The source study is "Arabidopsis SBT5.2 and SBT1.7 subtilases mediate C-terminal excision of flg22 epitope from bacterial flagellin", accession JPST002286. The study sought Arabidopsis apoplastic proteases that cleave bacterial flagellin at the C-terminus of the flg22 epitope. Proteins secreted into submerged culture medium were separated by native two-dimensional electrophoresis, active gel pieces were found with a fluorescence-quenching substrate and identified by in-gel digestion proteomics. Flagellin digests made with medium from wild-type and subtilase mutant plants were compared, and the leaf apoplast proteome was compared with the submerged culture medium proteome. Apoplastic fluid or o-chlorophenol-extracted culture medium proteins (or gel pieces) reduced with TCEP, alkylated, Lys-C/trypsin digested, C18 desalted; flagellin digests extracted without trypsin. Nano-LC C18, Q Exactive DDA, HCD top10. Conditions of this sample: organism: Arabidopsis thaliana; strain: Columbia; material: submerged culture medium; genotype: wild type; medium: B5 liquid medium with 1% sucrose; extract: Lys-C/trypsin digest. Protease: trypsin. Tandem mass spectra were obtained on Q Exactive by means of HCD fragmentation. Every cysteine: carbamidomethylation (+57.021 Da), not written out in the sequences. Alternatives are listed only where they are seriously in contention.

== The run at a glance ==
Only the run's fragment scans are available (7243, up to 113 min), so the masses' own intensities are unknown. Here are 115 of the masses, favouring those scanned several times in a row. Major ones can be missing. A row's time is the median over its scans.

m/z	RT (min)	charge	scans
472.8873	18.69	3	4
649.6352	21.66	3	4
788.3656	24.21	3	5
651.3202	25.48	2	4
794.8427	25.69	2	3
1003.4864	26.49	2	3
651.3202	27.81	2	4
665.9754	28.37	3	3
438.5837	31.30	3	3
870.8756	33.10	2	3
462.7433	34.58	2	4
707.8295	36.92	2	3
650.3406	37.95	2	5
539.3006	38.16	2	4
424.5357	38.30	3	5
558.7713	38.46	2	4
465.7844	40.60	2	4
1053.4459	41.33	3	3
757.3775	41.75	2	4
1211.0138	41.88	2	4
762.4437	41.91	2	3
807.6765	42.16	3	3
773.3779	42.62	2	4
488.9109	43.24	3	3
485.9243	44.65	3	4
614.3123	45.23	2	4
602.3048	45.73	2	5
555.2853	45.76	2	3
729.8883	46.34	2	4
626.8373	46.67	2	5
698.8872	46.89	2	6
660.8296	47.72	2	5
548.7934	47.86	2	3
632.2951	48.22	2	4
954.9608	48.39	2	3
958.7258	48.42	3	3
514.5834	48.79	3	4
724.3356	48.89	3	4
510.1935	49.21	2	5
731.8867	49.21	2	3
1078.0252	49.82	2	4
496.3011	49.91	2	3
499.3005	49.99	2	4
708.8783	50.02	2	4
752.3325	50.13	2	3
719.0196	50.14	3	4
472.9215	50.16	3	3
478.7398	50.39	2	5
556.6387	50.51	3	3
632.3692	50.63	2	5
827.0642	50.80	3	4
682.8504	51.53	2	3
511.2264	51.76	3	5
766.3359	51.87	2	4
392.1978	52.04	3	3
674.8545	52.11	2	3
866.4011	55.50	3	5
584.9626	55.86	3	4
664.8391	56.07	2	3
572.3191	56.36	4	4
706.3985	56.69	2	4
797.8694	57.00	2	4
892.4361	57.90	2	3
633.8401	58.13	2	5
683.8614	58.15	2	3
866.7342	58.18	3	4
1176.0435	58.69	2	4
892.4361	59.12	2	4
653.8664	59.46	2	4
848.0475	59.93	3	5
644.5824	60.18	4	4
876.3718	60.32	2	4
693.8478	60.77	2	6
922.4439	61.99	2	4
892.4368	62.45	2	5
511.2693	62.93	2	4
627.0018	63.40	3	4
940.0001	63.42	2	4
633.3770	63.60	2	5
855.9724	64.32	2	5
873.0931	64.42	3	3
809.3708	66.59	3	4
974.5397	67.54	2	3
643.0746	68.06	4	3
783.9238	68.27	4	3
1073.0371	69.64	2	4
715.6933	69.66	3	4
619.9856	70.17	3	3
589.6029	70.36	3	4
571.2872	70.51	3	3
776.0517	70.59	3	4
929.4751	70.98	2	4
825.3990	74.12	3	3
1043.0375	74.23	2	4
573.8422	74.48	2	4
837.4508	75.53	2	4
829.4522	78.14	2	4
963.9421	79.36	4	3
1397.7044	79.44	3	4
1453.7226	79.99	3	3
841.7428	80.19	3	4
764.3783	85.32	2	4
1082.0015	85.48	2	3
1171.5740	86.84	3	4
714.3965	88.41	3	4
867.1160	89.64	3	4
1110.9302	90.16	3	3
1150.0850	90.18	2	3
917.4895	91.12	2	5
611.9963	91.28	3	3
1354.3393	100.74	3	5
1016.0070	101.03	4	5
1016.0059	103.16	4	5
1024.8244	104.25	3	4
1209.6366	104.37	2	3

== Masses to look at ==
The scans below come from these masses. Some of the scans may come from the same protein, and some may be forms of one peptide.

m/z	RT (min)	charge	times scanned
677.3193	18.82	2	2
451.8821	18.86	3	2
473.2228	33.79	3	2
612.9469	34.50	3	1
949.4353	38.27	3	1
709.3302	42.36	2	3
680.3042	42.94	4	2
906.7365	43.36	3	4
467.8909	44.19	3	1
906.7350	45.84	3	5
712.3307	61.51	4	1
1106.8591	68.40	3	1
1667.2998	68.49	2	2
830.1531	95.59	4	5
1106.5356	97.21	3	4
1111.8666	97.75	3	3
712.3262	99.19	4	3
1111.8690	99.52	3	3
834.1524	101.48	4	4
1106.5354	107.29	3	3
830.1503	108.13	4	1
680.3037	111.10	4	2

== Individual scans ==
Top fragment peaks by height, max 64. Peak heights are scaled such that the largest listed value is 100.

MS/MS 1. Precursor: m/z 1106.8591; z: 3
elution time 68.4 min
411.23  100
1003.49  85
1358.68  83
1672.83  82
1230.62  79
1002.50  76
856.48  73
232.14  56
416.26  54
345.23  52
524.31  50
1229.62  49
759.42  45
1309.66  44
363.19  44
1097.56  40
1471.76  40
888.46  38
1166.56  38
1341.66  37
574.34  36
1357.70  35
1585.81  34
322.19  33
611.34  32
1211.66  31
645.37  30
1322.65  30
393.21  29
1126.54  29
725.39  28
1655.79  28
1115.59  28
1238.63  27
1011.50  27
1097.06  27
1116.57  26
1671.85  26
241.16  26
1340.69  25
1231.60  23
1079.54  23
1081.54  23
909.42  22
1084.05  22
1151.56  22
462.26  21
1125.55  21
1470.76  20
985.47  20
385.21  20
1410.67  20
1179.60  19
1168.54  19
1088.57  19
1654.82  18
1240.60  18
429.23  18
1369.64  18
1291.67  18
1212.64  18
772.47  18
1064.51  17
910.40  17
Putative IDs:
#1 LIHSGGPYGENLAWGSGDLSGVSAVN[Deamidated]MWVSEK [leaning, 80%]
Marked peaks: y3 (363.19) | y4 (462.26) | b10 (1011.50) | y9 (1064.51) | b11 (1125.55) | b11 13C (1126.54) | y10 (1151.56) | b12 (1238.63) | b13-H2O (1291.67) | b13 (1309.66)

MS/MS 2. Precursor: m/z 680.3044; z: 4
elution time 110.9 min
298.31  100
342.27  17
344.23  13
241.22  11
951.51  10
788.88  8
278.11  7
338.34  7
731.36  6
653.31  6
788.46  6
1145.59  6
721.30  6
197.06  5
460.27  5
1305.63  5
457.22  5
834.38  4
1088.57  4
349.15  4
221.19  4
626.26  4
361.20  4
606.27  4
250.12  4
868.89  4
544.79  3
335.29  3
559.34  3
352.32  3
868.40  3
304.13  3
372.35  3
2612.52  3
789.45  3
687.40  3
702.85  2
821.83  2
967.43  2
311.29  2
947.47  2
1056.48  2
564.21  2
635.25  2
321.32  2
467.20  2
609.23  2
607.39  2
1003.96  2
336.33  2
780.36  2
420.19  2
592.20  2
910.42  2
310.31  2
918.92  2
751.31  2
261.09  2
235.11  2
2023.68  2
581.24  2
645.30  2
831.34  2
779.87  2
Putative IDs:
#1 ANYNYAANTCNGVCGHYTQVVWR [confident, 99%]
Marked peaks: b3 (349.15) | y2 (361.20) | int(NYAA) (420.19) | y3 (460.27) | y8++ (544.79) | y4 (559.34) | b5-NH3 (609.23) | b5 (626.26) | y10++ (653.31) | y5 (687.40) | y11++ (702.85) | y12++ (731.36) | b7-NH3 (751.31) | y13-NH3++ (779.87) | y14++ (868.40) | y14++ 13C (868.89) | y15-NH3++ (910.42) | y15++ (918.92) | y7 (951.51) | y16-NH3++ (967.43) | y8 (1088.57) | y9 (1145.59) | y10 (1305.63)

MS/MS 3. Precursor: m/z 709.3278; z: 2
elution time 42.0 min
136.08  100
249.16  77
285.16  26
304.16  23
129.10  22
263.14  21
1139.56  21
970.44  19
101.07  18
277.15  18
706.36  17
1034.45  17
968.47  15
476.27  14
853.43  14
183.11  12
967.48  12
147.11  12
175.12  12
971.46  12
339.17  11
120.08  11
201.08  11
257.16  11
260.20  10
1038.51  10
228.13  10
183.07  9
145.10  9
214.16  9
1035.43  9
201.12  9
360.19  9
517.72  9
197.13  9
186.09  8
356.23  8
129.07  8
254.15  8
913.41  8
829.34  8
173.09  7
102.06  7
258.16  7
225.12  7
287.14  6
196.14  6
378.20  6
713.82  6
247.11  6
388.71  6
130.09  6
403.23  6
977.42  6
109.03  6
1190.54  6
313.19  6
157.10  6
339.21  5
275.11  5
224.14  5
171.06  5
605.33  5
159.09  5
Putative IDs:
#1 GAVGVGPM[Oxidation]QWDER [confident, 99%]
Marked peaks: a2 (101.07) | Imm-E (102.06) | b2 (129.07) | Imm-W (159.09) | y1 (175.12) | b3 (228.13) | a4 (257.16) | b4 (285.16) | y2-NH3 (287.14) | y2 (304.16) | y8++ (517.72) | y8-CH4SO (970.44) | y7 (977.42)
Another precursor seems to contribute: LYTANFTESELK (2+), giving y1 (147.11) | y2 (260.20) | b2 (277.15) | b3 (378.20) | y4 (476.27) | y6 (706.36) | y7 (853.43) | y8 (967.48) | y10 (1139.56)

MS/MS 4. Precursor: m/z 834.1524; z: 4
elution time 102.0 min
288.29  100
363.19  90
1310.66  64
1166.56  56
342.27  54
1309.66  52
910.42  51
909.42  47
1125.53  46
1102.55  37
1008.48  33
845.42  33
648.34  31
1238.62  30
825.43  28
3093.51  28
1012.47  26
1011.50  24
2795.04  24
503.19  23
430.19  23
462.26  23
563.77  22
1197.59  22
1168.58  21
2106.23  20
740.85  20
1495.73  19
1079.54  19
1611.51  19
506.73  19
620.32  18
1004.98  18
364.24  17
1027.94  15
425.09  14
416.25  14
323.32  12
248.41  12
Putative IDs:
#1 LIHSGGPYGENLAWGSGDLSGVSAVNM[Oxidation]WVSEK [fairly confident, 90%]
Marked peaks: y3 (363.19) | b3 (364.24) | y4 (462.26) | y5 (648.34) | b8 (825.43) | y7-CH4SO (845.42) | y7 (909.42) | y7 13C (910.42) | y8 (1008.48) | b10 (1011.50) | y10-CH4SO (1102.55) | b11 (1125.53) | y10 (1166.56) | b12 (1238.62) | b13 (1309.66) | b13 13C (1310.66) | b14 (1495.73)

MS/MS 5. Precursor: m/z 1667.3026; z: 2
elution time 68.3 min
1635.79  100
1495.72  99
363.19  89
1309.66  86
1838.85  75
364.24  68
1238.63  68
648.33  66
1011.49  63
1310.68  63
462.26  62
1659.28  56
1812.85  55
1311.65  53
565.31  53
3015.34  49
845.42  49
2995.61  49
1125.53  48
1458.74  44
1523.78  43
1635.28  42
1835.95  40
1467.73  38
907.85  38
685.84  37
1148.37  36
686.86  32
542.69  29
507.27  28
Same neutral mass as scan 4, at another charge, but 34 min earlier. The peaks in common include that scan's b10, b11, b12, b13, b14, y3, y4 and y5.
Putative IDs:
#1 LIHSGGPYGENLAWGSGDLSGVSAVNM[Oxidation]WVSEK [fairly confident, 90%]
Marked peaks: y3 (363.19) | b3 (364.24) | y4 (462.26) | b6 (565.31) | y5 (648.33) | y7-CH4SO (845.42) | b10 (1011.49) | b11 (1125.53) | b12 (1238.63) | b13 (1309.66) | a14 (1467.73) | b14 (1495.72) | y18 (1838.85)

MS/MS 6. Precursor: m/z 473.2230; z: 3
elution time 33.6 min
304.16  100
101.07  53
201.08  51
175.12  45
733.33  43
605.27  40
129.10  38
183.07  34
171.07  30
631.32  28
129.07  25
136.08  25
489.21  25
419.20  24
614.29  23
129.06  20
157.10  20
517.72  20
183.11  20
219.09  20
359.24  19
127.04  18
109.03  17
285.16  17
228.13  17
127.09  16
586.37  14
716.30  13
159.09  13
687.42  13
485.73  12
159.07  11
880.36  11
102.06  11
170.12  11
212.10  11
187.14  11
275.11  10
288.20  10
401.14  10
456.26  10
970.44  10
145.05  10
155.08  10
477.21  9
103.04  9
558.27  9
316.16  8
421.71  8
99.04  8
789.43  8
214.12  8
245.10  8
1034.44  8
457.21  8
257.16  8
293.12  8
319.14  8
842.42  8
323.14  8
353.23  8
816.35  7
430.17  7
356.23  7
The same neutral mass as scan 3, in a different charge state, but 8 min earlier. The peaks in common include scan 3's b2, b3, b4, y1, y2 and y8++.
Putative IDs:
#1 GAVGVGPM[Oxidation]QWDER [confident, 99%]
Marked peaks: a2 (101.07) | Imm-E (102.06) | b2 (129.07) | Imm-W (159.09) | y1 (175.12) | int(GVG) (214.12) | b3 (228.13) | a4 (257.16) | b4 (285.16) | y2 (304.16) | int(QWD) (430.17) | y7-CH4SO++ (457.21) | y8-CH4SO++ (485.73) | y7++ (489.21) | y8++ (517.72) | y4 (605.27) | y5-NH3 (716.30) | y5 (733.33) | y6 (880.36) | y8-CH4SO (970.44) | y8 (1034.44)

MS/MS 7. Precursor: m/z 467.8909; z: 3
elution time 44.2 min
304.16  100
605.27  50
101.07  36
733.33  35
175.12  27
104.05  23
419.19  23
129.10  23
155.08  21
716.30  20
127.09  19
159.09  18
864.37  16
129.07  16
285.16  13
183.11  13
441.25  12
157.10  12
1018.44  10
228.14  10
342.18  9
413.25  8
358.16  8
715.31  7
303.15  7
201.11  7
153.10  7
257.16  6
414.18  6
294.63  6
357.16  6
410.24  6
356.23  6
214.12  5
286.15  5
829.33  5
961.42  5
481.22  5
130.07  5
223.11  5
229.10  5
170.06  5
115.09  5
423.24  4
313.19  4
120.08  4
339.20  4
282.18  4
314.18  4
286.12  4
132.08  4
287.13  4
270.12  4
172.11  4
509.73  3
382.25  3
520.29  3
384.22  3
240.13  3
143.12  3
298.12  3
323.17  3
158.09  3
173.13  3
Compared with scan 3, this peptide measures about 15.99 Da lighter. Recurring here: scan 3's b2, b3, b4, y1 and y2. Shifted by that mass, divided by the ion's charge: that scan's y7 to 961.42, y8++ to 509.73.
Putative IDs:
#1 GAVGVGPMQWDER [confident, 99%]
Marked peaks: a2 (101.07) | Imm-M (104.05) | int(GP-CO) (127.09) | b2 (129.07) | int(VG-CO) (129.10) | int(GP) (155.08) | int(VG) (157.10) | y1-NH3 (158.09) | Imm-W (159.09) | y1 (175.12) | int(PM-CO) (201.11) | int(GVG) (214.12) | b3 (228.14) | int(PM) (229.10) | a4 (257.16) | b4 (285.16) | int(GPM) (286.12) | y2-H2O (286.15) | y4-NH3++ (294.63) | y2 (304.16) | int(VGVG) (313.19) | a5 (356.23) | int(PMQ) (357.16) | y5-H2O++ (358.16) | b5 (384.22) | a6 (413.25) | y3 (419.19) | b6-H2O (423.24) | b6 (441.25) | y7++ (481.22) | y8++ (509.73) | b7-H2O (520.29) | y4 (605.27) | y5-H2O (715.31) | y5-NH3 (716.30) | y5 (733.33) | y6 (864.37) | y7 (961.42) | y8 (1018.44)

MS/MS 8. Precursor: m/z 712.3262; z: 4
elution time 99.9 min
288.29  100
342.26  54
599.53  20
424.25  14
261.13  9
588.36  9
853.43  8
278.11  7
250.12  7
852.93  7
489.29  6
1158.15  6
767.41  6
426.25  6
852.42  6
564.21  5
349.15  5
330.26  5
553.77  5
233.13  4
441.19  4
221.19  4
Against scan 2, this peptide measures about 128.09 Da heavier. Shared peaks include that scan's b3. Moved by the same mass: that scan's y2 to 489.29 (y3 here), y3 to 588.36 (y4 here).
Putative IDs:
#1 ANYNYAANTCNGVCGHYTQVVWRK [tentative, 60%]
Marked peaks: b3 (349.15) | y3 (489.29) | y4 (588.36) | y14++ (852.42) | y14++ 13C (852.93) | y14++ 13C2 (853.43)

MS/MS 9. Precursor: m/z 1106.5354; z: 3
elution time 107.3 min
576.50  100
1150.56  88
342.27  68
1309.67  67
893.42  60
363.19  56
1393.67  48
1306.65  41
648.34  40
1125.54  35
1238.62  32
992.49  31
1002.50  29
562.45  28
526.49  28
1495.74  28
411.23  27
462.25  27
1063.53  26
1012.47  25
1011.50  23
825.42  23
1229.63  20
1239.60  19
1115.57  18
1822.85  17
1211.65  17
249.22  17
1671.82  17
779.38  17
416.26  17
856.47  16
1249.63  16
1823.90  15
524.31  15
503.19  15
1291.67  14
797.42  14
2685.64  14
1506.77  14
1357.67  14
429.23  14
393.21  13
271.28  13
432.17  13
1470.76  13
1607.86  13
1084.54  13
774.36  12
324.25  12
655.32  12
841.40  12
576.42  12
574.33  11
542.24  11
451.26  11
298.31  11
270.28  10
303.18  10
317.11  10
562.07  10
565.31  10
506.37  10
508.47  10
Compared with scan 4, this peptide measures about 16.00 Da lighter. Recurring here: that scan's b10, b11, b12, b13, b14, y3, y4 and y5. Moved by the same mass: scan 4's y7 to 893.42, y8 to 992.49, y10 to 1150.56.
Putative IDs:
#1 LIHSGGPYGENLAWGSGDLSGVSAVNMWVSEK [confident, 99%]
Marked peaks: int(GSGD) (317.11) | y3 (363.19) | int(NMW) (432.17) | b4 (451.26) | y4 (462.25) | b6 (565.31) | y5 (648.34) | b13++ (655.32) | y6 (779.38) | b8 (825.42) | y7 (893.42) | y8 (992.49) | b10 (1011.50) | y9 (1063.53) | b22++ (1084.54) | b11 (1125.54) | y10 (1150.56) | b12 (1238.62) | y11 (1249.63) | y12 (1306.65) | b13 (1309.67) | y13 (1393.67) | b14 (1495.74) | y14 (1506.77) | y18 (1822.85)

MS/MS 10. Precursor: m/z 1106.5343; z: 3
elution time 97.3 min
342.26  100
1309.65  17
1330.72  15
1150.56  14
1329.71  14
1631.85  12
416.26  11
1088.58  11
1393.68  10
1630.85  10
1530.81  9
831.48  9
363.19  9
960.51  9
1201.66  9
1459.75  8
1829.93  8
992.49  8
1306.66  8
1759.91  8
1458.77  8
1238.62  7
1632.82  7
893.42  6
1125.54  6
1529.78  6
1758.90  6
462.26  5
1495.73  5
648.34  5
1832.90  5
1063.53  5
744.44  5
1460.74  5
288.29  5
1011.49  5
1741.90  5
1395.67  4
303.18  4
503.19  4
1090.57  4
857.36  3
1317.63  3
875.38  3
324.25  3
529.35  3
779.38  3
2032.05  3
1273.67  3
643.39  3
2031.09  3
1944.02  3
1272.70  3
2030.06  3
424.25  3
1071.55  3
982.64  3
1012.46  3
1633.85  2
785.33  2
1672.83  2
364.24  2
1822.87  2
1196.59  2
The same precursor as scan 9, but 10 min earlier. The peaks in common include that scan's y6, y7, y8, y9, y10, y12, y13 and y18.
Putative IDs:
#1 LIHSGGPYGENLAWGSGDLSGVSAVNMWVSEK [confident, 99%]
Marked peaks: y3 (363.19) | b3 (364.24) | y4 (462.26) | y5 (648.34) | y6 (779.38) | y7 (893.42) | y8 (992.49) | b10 (1011.49) | y9 (1063.53) | b11 (1125.54) | y10 (1150.56) | b12 (1238.62) | y12 (1306.66) | b13 (1309.65) | y13 (1393.68) | b14 (1495.73) | y18 (1822.87)

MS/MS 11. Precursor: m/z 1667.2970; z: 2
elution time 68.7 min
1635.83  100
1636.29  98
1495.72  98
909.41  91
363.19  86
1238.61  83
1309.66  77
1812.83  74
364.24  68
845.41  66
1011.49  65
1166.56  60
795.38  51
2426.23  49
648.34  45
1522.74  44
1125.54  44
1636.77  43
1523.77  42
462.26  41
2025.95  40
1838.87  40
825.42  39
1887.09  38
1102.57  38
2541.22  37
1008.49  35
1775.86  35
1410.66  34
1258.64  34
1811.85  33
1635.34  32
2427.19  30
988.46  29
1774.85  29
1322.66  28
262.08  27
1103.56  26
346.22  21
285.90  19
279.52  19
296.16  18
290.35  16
Same neutral mass as scan 4, in a different charge state, but 33 min earlier. Recurring here: scan 4's b13, b14, y3, y4, y5, y7, y8 and y10.
Putative IDs:
#1 LIHSGGPYGENLAWGSGDLSGVSAVNM[Oxidation]WVSEK [confident, 99%]
Marked peaks: int(NM[Oxidation]) (262.08) | b3-H2O (346.22) | y3 (363.19) | b3 (364.24) | y4 (462.26) | y5 (648.34) | y6 (795.38) | b8 (825.42) | y7-CH4SO (845.41) | y7 (909.41) | y8 (1008.49) | b10 (1011.49) | b11 (1125.54) | y10 (1166.56) | b12 (1238.61) | y12-CH4SO (1258.64) | b13 (1309.66) | y12 (1322.66) | b14 (1495.72) | y14 (1522.74) | b18 (1811.85) | y18 (1838.87)

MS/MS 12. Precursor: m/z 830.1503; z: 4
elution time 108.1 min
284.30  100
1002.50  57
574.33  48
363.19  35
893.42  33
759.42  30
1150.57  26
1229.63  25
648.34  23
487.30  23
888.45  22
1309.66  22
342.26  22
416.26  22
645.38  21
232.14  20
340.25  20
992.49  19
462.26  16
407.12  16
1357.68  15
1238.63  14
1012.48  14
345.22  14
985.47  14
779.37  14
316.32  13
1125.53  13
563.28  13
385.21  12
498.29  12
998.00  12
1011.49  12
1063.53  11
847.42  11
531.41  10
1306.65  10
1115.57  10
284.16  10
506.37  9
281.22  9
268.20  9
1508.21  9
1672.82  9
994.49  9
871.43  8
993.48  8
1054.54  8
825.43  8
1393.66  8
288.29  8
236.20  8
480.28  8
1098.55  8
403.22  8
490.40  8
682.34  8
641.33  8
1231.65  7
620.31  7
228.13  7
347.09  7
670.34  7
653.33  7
The same neutral mass as scan 10, in a different charge state, but 11 min later. Shared peaks include that scan's y5, y6, y7, y8, y9, y10, y12 and y13.
Putative IDs:
#1 LIHSGGPYGENLAWGSGDLSGVSAVNMWVSEK [fairly confident, 90%]
Marked peaks: y3 (363.19) | y4 (462.26) | b11++ (563.28) | y5 (648.34) | y6 (779.37) | b8 (825.43) | y7 (893.42) | y8 (992.49) | b10-H2O (993.48) | b10-H2O 13C (994.49) | b10 (1011.49) | y9 (1063.53) | b11 (1125.53) | y10 (1150.57) | b12 (1238.63) | y12 (1306.65) | b13 (1309.66) | y13 (1393.66)

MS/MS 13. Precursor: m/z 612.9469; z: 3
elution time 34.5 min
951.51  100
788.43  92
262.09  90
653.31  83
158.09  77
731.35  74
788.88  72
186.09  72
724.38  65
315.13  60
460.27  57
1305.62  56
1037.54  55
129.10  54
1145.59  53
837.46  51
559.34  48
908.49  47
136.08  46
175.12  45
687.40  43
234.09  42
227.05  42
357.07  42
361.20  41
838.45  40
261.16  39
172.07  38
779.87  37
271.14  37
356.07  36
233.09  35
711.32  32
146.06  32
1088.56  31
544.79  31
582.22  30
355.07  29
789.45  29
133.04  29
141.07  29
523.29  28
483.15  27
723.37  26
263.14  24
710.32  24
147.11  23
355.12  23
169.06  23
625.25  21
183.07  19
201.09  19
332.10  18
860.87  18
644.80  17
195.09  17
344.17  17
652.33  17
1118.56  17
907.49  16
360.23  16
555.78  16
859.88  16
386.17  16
Relative to scan 2, this peptide measures about 881.37 Da lighter. The peaks in common include that scan's y5, y7, y8, y8++, y9, y10, y10++ and y12++.
Putative IDs:
#1 TCNGVCGHYTQVVWR [confident, 99%]
Marked peaks: Imm-C(cam) (133.04) | Imm-Y (136.08) | y1-NH3 (158.09) | int(NG) (172.07) | y1 (175.12) | int(GH) (195.09) | a2 (234.09) | b2 (262.09) | int(NGV) (271.14) | int(CNG) (332.10) | y2-NH3 (344.17) | int(CGH) (355.12) | y2 (361.20) | y3 (460.27) | y8++ (544.79) | y4 (559.34) | y10-NH3++ (644.80) | y10++ (653.31) | y5 (687.40) | y12++ (731.35) | y13-NH3++ (779.87) | y14-NH3++ (859.88) | y7 (951.51) | y8 (1088.56) | y9 (1145.59) | y10 (1305.62)

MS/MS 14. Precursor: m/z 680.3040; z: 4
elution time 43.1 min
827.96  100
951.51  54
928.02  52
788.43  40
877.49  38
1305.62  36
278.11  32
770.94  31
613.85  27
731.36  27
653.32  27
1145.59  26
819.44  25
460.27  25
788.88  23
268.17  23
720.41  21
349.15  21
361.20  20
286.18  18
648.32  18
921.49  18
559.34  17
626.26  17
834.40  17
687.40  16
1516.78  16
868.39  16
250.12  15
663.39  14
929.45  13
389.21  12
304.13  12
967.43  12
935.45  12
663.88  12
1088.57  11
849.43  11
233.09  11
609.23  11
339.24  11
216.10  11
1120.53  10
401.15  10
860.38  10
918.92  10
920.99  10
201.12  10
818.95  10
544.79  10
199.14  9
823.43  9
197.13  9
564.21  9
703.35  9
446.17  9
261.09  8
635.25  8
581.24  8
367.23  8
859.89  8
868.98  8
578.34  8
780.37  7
Same precursor as scan 2, but 68 min earlier. Shared peaks include scan 2's y8, y8++, y9, y10, y10++, y12++, y14++ and y15++.
Putative IDs:
#1 ANYNYAANTCNGVCGHYTQVVWR [confident, 99%]
Marked peaks: b3 (349.15) | y2 (361.20) | b4-NH3 (446.17) | y3 (460.27) | y8++ (544.79) | y4 (559.34) | b5-NH3 (609.23) | b5 (626.26) | y10++ (653.32) | y5 (687.40) | y12++ (731.36) | y6 (788.43) | y14-NH3++ (859.89) | y14-NH3++ 13C (860.38) | y14++ (868.39) | y15++ (918.92) | y7 (951.51) | y16-NH3++ (967.43) | y8 (1088.57) | y9 (1145.59) | y10 (1305.62)
Another precursor seems to contribute: VVPVKPSLVGQTWCVANGK (3+), giving b2 (199.14) | y4 (389.21) | y6 (648.32) | y7 (834.40) | y8 (935.45) | y10 (1120.53)

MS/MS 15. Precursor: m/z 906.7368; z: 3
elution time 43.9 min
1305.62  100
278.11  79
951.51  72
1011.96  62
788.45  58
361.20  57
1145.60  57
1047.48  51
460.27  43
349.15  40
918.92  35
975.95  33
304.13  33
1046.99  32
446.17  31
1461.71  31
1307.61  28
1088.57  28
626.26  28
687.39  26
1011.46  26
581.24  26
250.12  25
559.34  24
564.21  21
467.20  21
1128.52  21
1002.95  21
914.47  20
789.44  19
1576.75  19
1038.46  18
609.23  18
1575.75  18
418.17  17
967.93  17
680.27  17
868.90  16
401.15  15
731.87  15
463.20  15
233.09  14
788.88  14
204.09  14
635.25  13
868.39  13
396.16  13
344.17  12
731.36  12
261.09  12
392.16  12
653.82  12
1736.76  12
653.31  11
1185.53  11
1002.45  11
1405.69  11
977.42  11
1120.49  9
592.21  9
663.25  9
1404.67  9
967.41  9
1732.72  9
The same neutral mass as scan 2, at another charge, but 67 min earlier. Recurring here: scan 2's y7, y8, y9, y10, y10++, y12++, y14++ and y15++.
Putative IDs:
#1 ANYNYAANTCNGVCGHYTQVVWR [confident, 99%]
Marked peaks: int(NY-CO) (250.12) | int(NY) (278.11) | y2-NH3 (344.17) | b3 (349.15) | y2 (361.20) | int(NYN) (392.16) | b4-NH3 (446.17) | y3 (460.27) | b4 (463.20) | y4 (559.34) | b5-NH3 (609.23) | b5 (626.26) | y10++ (653.31) | y10++ 13C (653.82) | b6-NH3 (680.27) | y5 (687.39) | y12++ (731.36) | y12++ 13C (731.87) | y6 (788.45) | y14++ (868.39) | y15++ (918.92) | y7 (951.51) | y16-NH3++ (967.41) | y16++ (975.95) | y17-H2O++ (1002.45) | y17-NH3++ (1002.95) | y17++ (1011.46) | y17++ 13C (1011.96) | y18-NH3++ (1038.46) | y18++ (1046.99) | y18++ 13C (1047.48) | y8 (1088.57) | y19++ (1128.52) | y9 (1145.60) | y20++ (1185.53) | y10 (1305.62) | y11 (1404.67) | y12 (1461.71) | y13 (1575.75) | y13 13C (1576.75)

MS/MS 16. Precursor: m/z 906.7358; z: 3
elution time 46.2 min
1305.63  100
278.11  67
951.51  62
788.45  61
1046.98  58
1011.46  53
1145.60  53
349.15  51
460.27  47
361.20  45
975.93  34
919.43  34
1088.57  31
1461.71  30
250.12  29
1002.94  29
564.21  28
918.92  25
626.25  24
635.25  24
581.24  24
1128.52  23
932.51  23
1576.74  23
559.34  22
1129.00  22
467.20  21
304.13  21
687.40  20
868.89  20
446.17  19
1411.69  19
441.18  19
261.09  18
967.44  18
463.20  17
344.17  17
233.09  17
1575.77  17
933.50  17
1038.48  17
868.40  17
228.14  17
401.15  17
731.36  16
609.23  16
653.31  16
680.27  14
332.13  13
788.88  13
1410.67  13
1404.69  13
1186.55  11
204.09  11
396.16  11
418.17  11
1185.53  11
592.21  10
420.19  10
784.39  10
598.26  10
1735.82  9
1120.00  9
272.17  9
The same neutral mass as scan 14, at another charge, but 3 min later. Shared peaks include scan 14's y7, y8, y9, y10, y10++, y12++, y14++ and y15++.
Putative IDs:
#1 ANYNYAANTCNGVCGHYTQVVWR [confident, 99%]
Marked peaks: int(QV) (228.14) | int(NY-CO) (250.12) | int(NY) (278.11) | b3-NH3 (332.13) | y2-NH3 (344.17) | b3 (349.15) | y2 (361.20) | int(NYAA) (420.19) | int(YNY) (441.18) | b4-NH3 (446.17) | y3 (460.27) | b4 (463.20) | y4 (559.34) | a5 (598.26) | b5-NH3 (609.23) | b5 (626.25) | y10++ (653.31) | b6-NH3 (680.27) | y5 (687.40) | y12++ (731.36) | y6 (788.45) | y14++ (868.40) | y14++ 13C (868.89) | y15++ (918.92) | y15++ 13C (919.43) | y7-H2O (933.50) | y7 (951.51) | y16-NH3++ (967.44) | y16++ (975.93) | y17-NH3++ (1002.94) | y17++ (1011.46) | y18-NH3++ (1038.48) | y18++ (1046.98) | y8 (1088.57) | y19-NH3++ (1120.00) | y19++ (1128.52) | y9 (1145.60) | y20++ (1185.53) | y10 (1305.63) | y11 (1404.69) | y12 (1461.71) | y13 (1575.77)

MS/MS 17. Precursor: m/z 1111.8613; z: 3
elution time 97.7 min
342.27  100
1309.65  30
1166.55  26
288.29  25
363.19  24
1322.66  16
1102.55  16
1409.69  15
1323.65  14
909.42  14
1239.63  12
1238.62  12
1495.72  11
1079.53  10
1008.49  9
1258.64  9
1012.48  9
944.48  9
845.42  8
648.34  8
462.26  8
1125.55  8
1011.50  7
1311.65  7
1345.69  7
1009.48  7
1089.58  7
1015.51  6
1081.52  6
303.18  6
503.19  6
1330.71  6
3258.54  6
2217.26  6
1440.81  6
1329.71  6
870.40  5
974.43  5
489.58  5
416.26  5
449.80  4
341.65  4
The same neutral mass as scan 11, at another charge, but 29 min later. The peaks in common include that scan's b14, y3, y4, y5, y7, y8, y10 and y12.
Putative IDs:
#1 LIHSGGPYGENLAWGSGDLSGVSAVNM[Oxidation]WVSEK [fairly confident, 90%]
Marked peaks: y3 (363.19) | y4 (462.26) | y5 (648.34) | y7-CH4SO (845.42) | y7 (909.42) | y8-CH4SO (944.48) | y8 (1008.49) | b10 (1011.50) | y9 (1079.53) | y10-CH4SO (1102.55) | b11 (1125.55) | y10 (1166.55) | b12 (1238.62) | b12 13C (1239.63) | b13 (1309.65) | y12 (1322.66) | y13-CH4SO (1345.69) | y13 (1409.69) | b14 (1495.72)

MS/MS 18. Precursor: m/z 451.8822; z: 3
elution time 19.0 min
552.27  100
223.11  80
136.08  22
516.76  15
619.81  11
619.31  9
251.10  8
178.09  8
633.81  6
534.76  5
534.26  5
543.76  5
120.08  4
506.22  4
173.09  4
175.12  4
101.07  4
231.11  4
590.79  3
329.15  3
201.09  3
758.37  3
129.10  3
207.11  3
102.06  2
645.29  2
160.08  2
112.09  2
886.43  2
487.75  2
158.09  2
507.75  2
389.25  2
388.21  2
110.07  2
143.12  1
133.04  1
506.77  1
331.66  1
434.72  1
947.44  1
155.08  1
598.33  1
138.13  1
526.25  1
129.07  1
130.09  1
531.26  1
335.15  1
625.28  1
Putative IDs:
#1 SYAEQLRGNCR [confident, 99%]
Marked peaks: Imm-Q (101.07) | Imm-E (102.06) | Imm-R-NH3 (112.09) | Imm-C(cam) (133.04) | Imm-Y (136.08) | y1-NH3 (158.09) | int(AE-CO) (173.09) | y1 (175.12) | int(AE) (201.09) | a2 (223.11) | b2 (251.10) | int(AEQ) (329.15) | y5++ (331.66) | y2 (335.15) | y6++ (388.21) | y4 (506.22) | y8-H2O++ (507.75) | y8++ (516.76) | y9-NH3++ (543.76) | y9++ (552.27) | y10++ (633.81) | y5-NH3 (645.29) | y6-NH3 (758.37) | y7-NH3 (886.43)

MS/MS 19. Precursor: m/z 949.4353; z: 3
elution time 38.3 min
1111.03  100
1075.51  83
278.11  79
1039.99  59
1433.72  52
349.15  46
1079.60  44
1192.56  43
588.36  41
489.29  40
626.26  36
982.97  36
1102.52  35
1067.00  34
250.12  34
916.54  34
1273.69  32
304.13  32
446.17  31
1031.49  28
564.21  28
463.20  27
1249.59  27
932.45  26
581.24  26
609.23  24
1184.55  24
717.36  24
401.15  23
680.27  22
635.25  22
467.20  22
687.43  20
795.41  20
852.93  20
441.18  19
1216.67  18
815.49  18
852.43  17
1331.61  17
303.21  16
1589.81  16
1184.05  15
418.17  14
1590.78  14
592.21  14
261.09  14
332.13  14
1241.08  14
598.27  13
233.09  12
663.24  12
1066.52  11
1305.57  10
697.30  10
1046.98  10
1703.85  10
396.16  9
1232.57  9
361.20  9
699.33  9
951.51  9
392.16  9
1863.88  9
Against scan 15, the neutral mass is about 128.10 Da heavier. Recurring here: scan 15's b3, b4 and b5. Moved by the same mass: scan 15's y2 to 489.29 (y3 here), y3 to 588.36 (y4 here), y4 to 687.43 (y5 here), y5 to 815.49 (y6 here), y6 to 916.54 (y7 here).
Putative IDs:
#1 ANYNYAANTCNGVCGHYTQVVWRK [confident, 99%]
Marked peaks: int(NY-CO) (250.12) | int(NY) (278.11) | y2 (303.21) | b3-NH3 (332.13) | b3 (349.15) | int(NYN) (392.16) | int(YNY) (441.18) | b4-NH3 (446.17) | b4 (463.20) | y3 (489.29) | y4 (588.36) | a5 (598.27) | b5-NH3 (609.23) | b5 (626.26) | b6-NH3 (680.27) | y5 (687.43) | b6 (697.30) | y11++ (717.36) | y13++ (795.41) | y6 (815.49) | y14++ (852.43) | y14++ 13C (852.93) | y7 (916.54) | y15++ (932.45) | y16++ (982.97) | y17-NH3++ (1031.49) | y17++ (1039.99) | y18-NH3++ (1067.00) | y18++ (1075.51) | y8 (1079.60) | y19-NH3++ (1102.52) | y19++ (1111.03) | y20-NH3++ (1184.05) | y20-NH3++ 13C (1184.55) | y20++ (1192.56) | y9 (1216.67) | y21-NH3++ (1241.08) | y21++ (1249.59) | y10 (1273.69) | y11 (1433.72) | y13 (1589.81) | y14 (1703.85) | y15 (1863.88)

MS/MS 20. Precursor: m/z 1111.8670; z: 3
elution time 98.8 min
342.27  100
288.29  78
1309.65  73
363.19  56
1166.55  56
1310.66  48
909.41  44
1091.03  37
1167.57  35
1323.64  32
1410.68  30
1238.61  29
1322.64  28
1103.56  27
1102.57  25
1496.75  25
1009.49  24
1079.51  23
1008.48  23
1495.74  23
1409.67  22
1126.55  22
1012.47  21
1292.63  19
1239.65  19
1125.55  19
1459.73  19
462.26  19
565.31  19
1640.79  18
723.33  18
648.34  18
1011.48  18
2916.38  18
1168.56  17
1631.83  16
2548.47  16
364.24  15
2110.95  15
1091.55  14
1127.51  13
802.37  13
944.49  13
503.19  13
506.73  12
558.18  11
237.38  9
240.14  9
The same neutral mass as scan 11, in a different charge state, but 30 min later. Recurring here: that scan's b14, y3, y4, y5, y7, y8, y10 and y12.
Putative IDs:
#1 LIHSGGPYGENLAWGSGDLSGVSAVNM[Oxidation]WVSEK [confident, 99%]
Marked peaks: y3 (363.19) | b3 (364.24) | y4 (462.26) | b6 (565.31) | y5 (648.34) | y7 (909.41) | y8-CH4SO (944.49) | y8 (1008.48) | y8 13C (1009.49) | b10 (1011.48) | b10 13C (1012.47) | y9 (1079.51) | b11 (1125.55) | b11 13C (1126.55) | y10 (1166.55) | b12 (1238.61) | b13-NH3 (1292.63) | b13 (1309.65) | y12 (1322.64) | y12 13C (1323.64) | y13 (1409.67) | y13 13C (1410.68) | b14 (1495.74) | b14 13C (1496.75)

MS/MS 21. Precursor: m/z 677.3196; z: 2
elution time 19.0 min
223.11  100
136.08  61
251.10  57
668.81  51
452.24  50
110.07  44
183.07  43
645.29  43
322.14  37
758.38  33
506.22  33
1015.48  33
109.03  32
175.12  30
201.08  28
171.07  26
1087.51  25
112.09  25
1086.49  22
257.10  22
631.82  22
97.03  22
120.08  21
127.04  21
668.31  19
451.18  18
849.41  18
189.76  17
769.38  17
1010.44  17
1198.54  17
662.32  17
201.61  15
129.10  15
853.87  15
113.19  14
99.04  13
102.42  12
Same neutral mass as scan 18, at another charge and at about the same time. Shared peaks include that scan's b2, y1 and y4.
Putative IDs:
#1 SYAEQLRGNCR [confident, 99%]
Marked peaks: Imm-R-NH3 (112.09) | Imm-Y (136.08) | y1 (175.12) | a2 (223.11) | b2 (251.10) | b3 (322.14) | b4 (451.18) | y7++ (452.24) | y4 (506.22) | y5-NH3 (645.29) | y5 (662.32) | precursor-H2O++ (668.31) | precursor-NH3++ (668.81) | y6-NH3 (758.38) | y8-NH3 (1015.48)

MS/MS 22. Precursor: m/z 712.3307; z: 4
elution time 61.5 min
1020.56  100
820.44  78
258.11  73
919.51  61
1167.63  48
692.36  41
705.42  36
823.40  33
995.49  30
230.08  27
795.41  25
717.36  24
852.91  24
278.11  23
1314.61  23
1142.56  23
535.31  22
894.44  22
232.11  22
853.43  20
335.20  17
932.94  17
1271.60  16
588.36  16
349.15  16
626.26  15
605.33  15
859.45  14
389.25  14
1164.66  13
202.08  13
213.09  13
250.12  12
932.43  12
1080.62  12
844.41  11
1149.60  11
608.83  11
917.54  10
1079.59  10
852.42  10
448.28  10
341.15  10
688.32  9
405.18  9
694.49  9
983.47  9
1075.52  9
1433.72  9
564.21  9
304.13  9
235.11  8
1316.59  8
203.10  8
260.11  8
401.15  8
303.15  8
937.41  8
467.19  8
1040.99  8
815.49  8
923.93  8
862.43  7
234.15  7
The same neutral mass as scan 19, at another charge, but 23 min later. The peaks in common include scan 19's y6, y8, y11, y11++, y13++, y14++, y15++ and y18++.
Putative IDs:
#1 ANYNYAANTCNGVCGHYTQVVWRK [fairly confident, 90%]
Marked peaks: b3 (349.15) | y4 (588.36) | y9++ (608.83) | b5 (626.26) | y11++ (717.36) | y13++ (795.41) | y6 (815.49) | y14++ (852.42) | y15-NH3++ (923.93) | y15++ (932.43) | y18++ (1075.52) | y8 (1079.59) | y11 (1433.72)

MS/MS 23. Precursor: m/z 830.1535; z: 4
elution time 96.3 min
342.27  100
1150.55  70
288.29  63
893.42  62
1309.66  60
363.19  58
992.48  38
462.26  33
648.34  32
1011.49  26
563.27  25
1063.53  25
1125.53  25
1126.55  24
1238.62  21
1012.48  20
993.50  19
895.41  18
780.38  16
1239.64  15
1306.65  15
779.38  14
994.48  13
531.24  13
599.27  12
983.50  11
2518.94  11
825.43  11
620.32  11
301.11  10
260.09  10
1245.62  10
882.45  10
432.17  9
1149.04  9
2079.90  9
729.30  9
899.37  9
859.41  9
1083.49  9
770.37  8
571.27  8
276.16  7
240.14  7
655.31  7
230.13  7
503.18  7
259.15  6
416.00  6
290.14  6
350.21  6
The same neutral mass as scan 9, at another charge, but 11 min earlier. Shared peaks include scan 9's y4, y5, y6, y7, y8, y9, y10 and y12.
Putative IDs:
#1 LIHSGGPYGENLAWGSGDLSGVSAVNMWVSEK [confident, 99%]
Marked peaks: int(SGD) (260.09) | y2 (276.16) | int(GEN) (301.11) | y3 (363.19) | int(NMW) (432.17) | y4 (462.26) | b11++ (563.27) | y5 (648.34) | y6 (779.38) | b8 (825.43) | b9 (882.45) | y7 (893.42) | y8 (992.48) | b10 (1011.49) | y9 (1063.53) | b11 (1125.53) | y10 (1150.55) | b12 (1238.62) | y12 (1306.65) | b13 (1309.66)

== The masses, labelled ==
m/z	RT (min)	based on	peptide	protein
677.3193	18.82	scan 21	SYAEQLRGNCR	At2g14610
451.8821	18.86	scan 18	SYAEQLRGNCR	At2g14610
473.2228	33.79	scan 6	GAVGVGPM[Oxidation]QWDER	At2g14610
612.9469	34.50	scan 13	TCNGVCGHYTQVVWR	At2g14610 (or a close relative)
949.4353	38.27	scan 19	ANYNYAANTCNGVCGHYTQVVWRK	At2g14610
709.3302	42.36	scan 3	GAVGVGPM[Oxidation]QWDER	At2g14610
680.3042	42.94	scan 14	ANYNYAANTCNGVCGHYTQVVWR	At2g14610
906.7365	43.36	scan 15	ANYNYAANTCNGVCGHYTQVVWR	At2g14610
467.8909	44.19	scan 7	GAVGVGPMQWDER	At2g14610
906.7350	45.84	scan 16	ANYNYAANTCNGVCGHYTQVVWR	At2g14610
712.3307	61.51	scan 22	ANYNYAANTCNGVCGHYTQVVWRK	At2g14610
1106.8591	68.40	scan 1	LIHSGGPYGENLAWGSGDLSGVSAVN[Deamidated]MWVSEK (uncertain)	At2g14610, if the peptide is right
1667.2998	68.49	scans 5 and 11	LIHSGGPYGENLAWGSGDLSGVSAVNM[Oxidation]WVSEK	At2g14610
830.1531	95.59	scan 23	LIHSGGPYGENLAWGSGDLSGVSAVNMWVSEK	At2g14610
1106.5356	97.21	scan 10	LIHSGGPYGENLAWGSGDLSGVSAVNMWVSEK	At2g14610
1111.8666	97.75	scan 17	LIHSGGPYGENLAWGSGDLSGVSAVNM[Oxidation]WVSEK	At2g14610
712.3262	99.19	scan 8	ANYNYAANTCNGVCGHYTQVVWRK (uncertain)	At2g14610, if the peptide is right
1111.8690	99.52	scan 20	LIHSGGPYGENLAWGSGDLSGVSAVNM[Oxidation]WVSEK	At2g14610
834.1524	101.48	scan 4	LIHSGGPYGENLAWGSGDLSGVSAVNM[Oxidation]WVSEK	At2g14610
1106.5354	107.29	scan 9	LIHSGGPYGENLAWGSGDLSGVSAVNMWVSEK	At2g14610
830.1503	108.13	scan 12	LIHSGGPYGENLAWGSGDLSGVSAVNMWVSEK	At2g14610
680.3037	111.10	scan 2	ANYNYAANTCNGVCGHYTQVVWR	At2g14610

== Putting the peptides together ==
- Scans 2, 3, 4, 5, 6, 7, 9, 10, 11, 12, 13, 14, 15, 16, 17, 18, 19, 20, 21, 22 and 23: 6 peptides of Pathogenesis-related protein 1 (At2g14610, P33154, Arabidopsis thaliana). These scans cover residues 42-54 and 61-127 of its 161 residues. 1 of the peptides could also come from a close relative. Scans 1 and 8 may belong here too.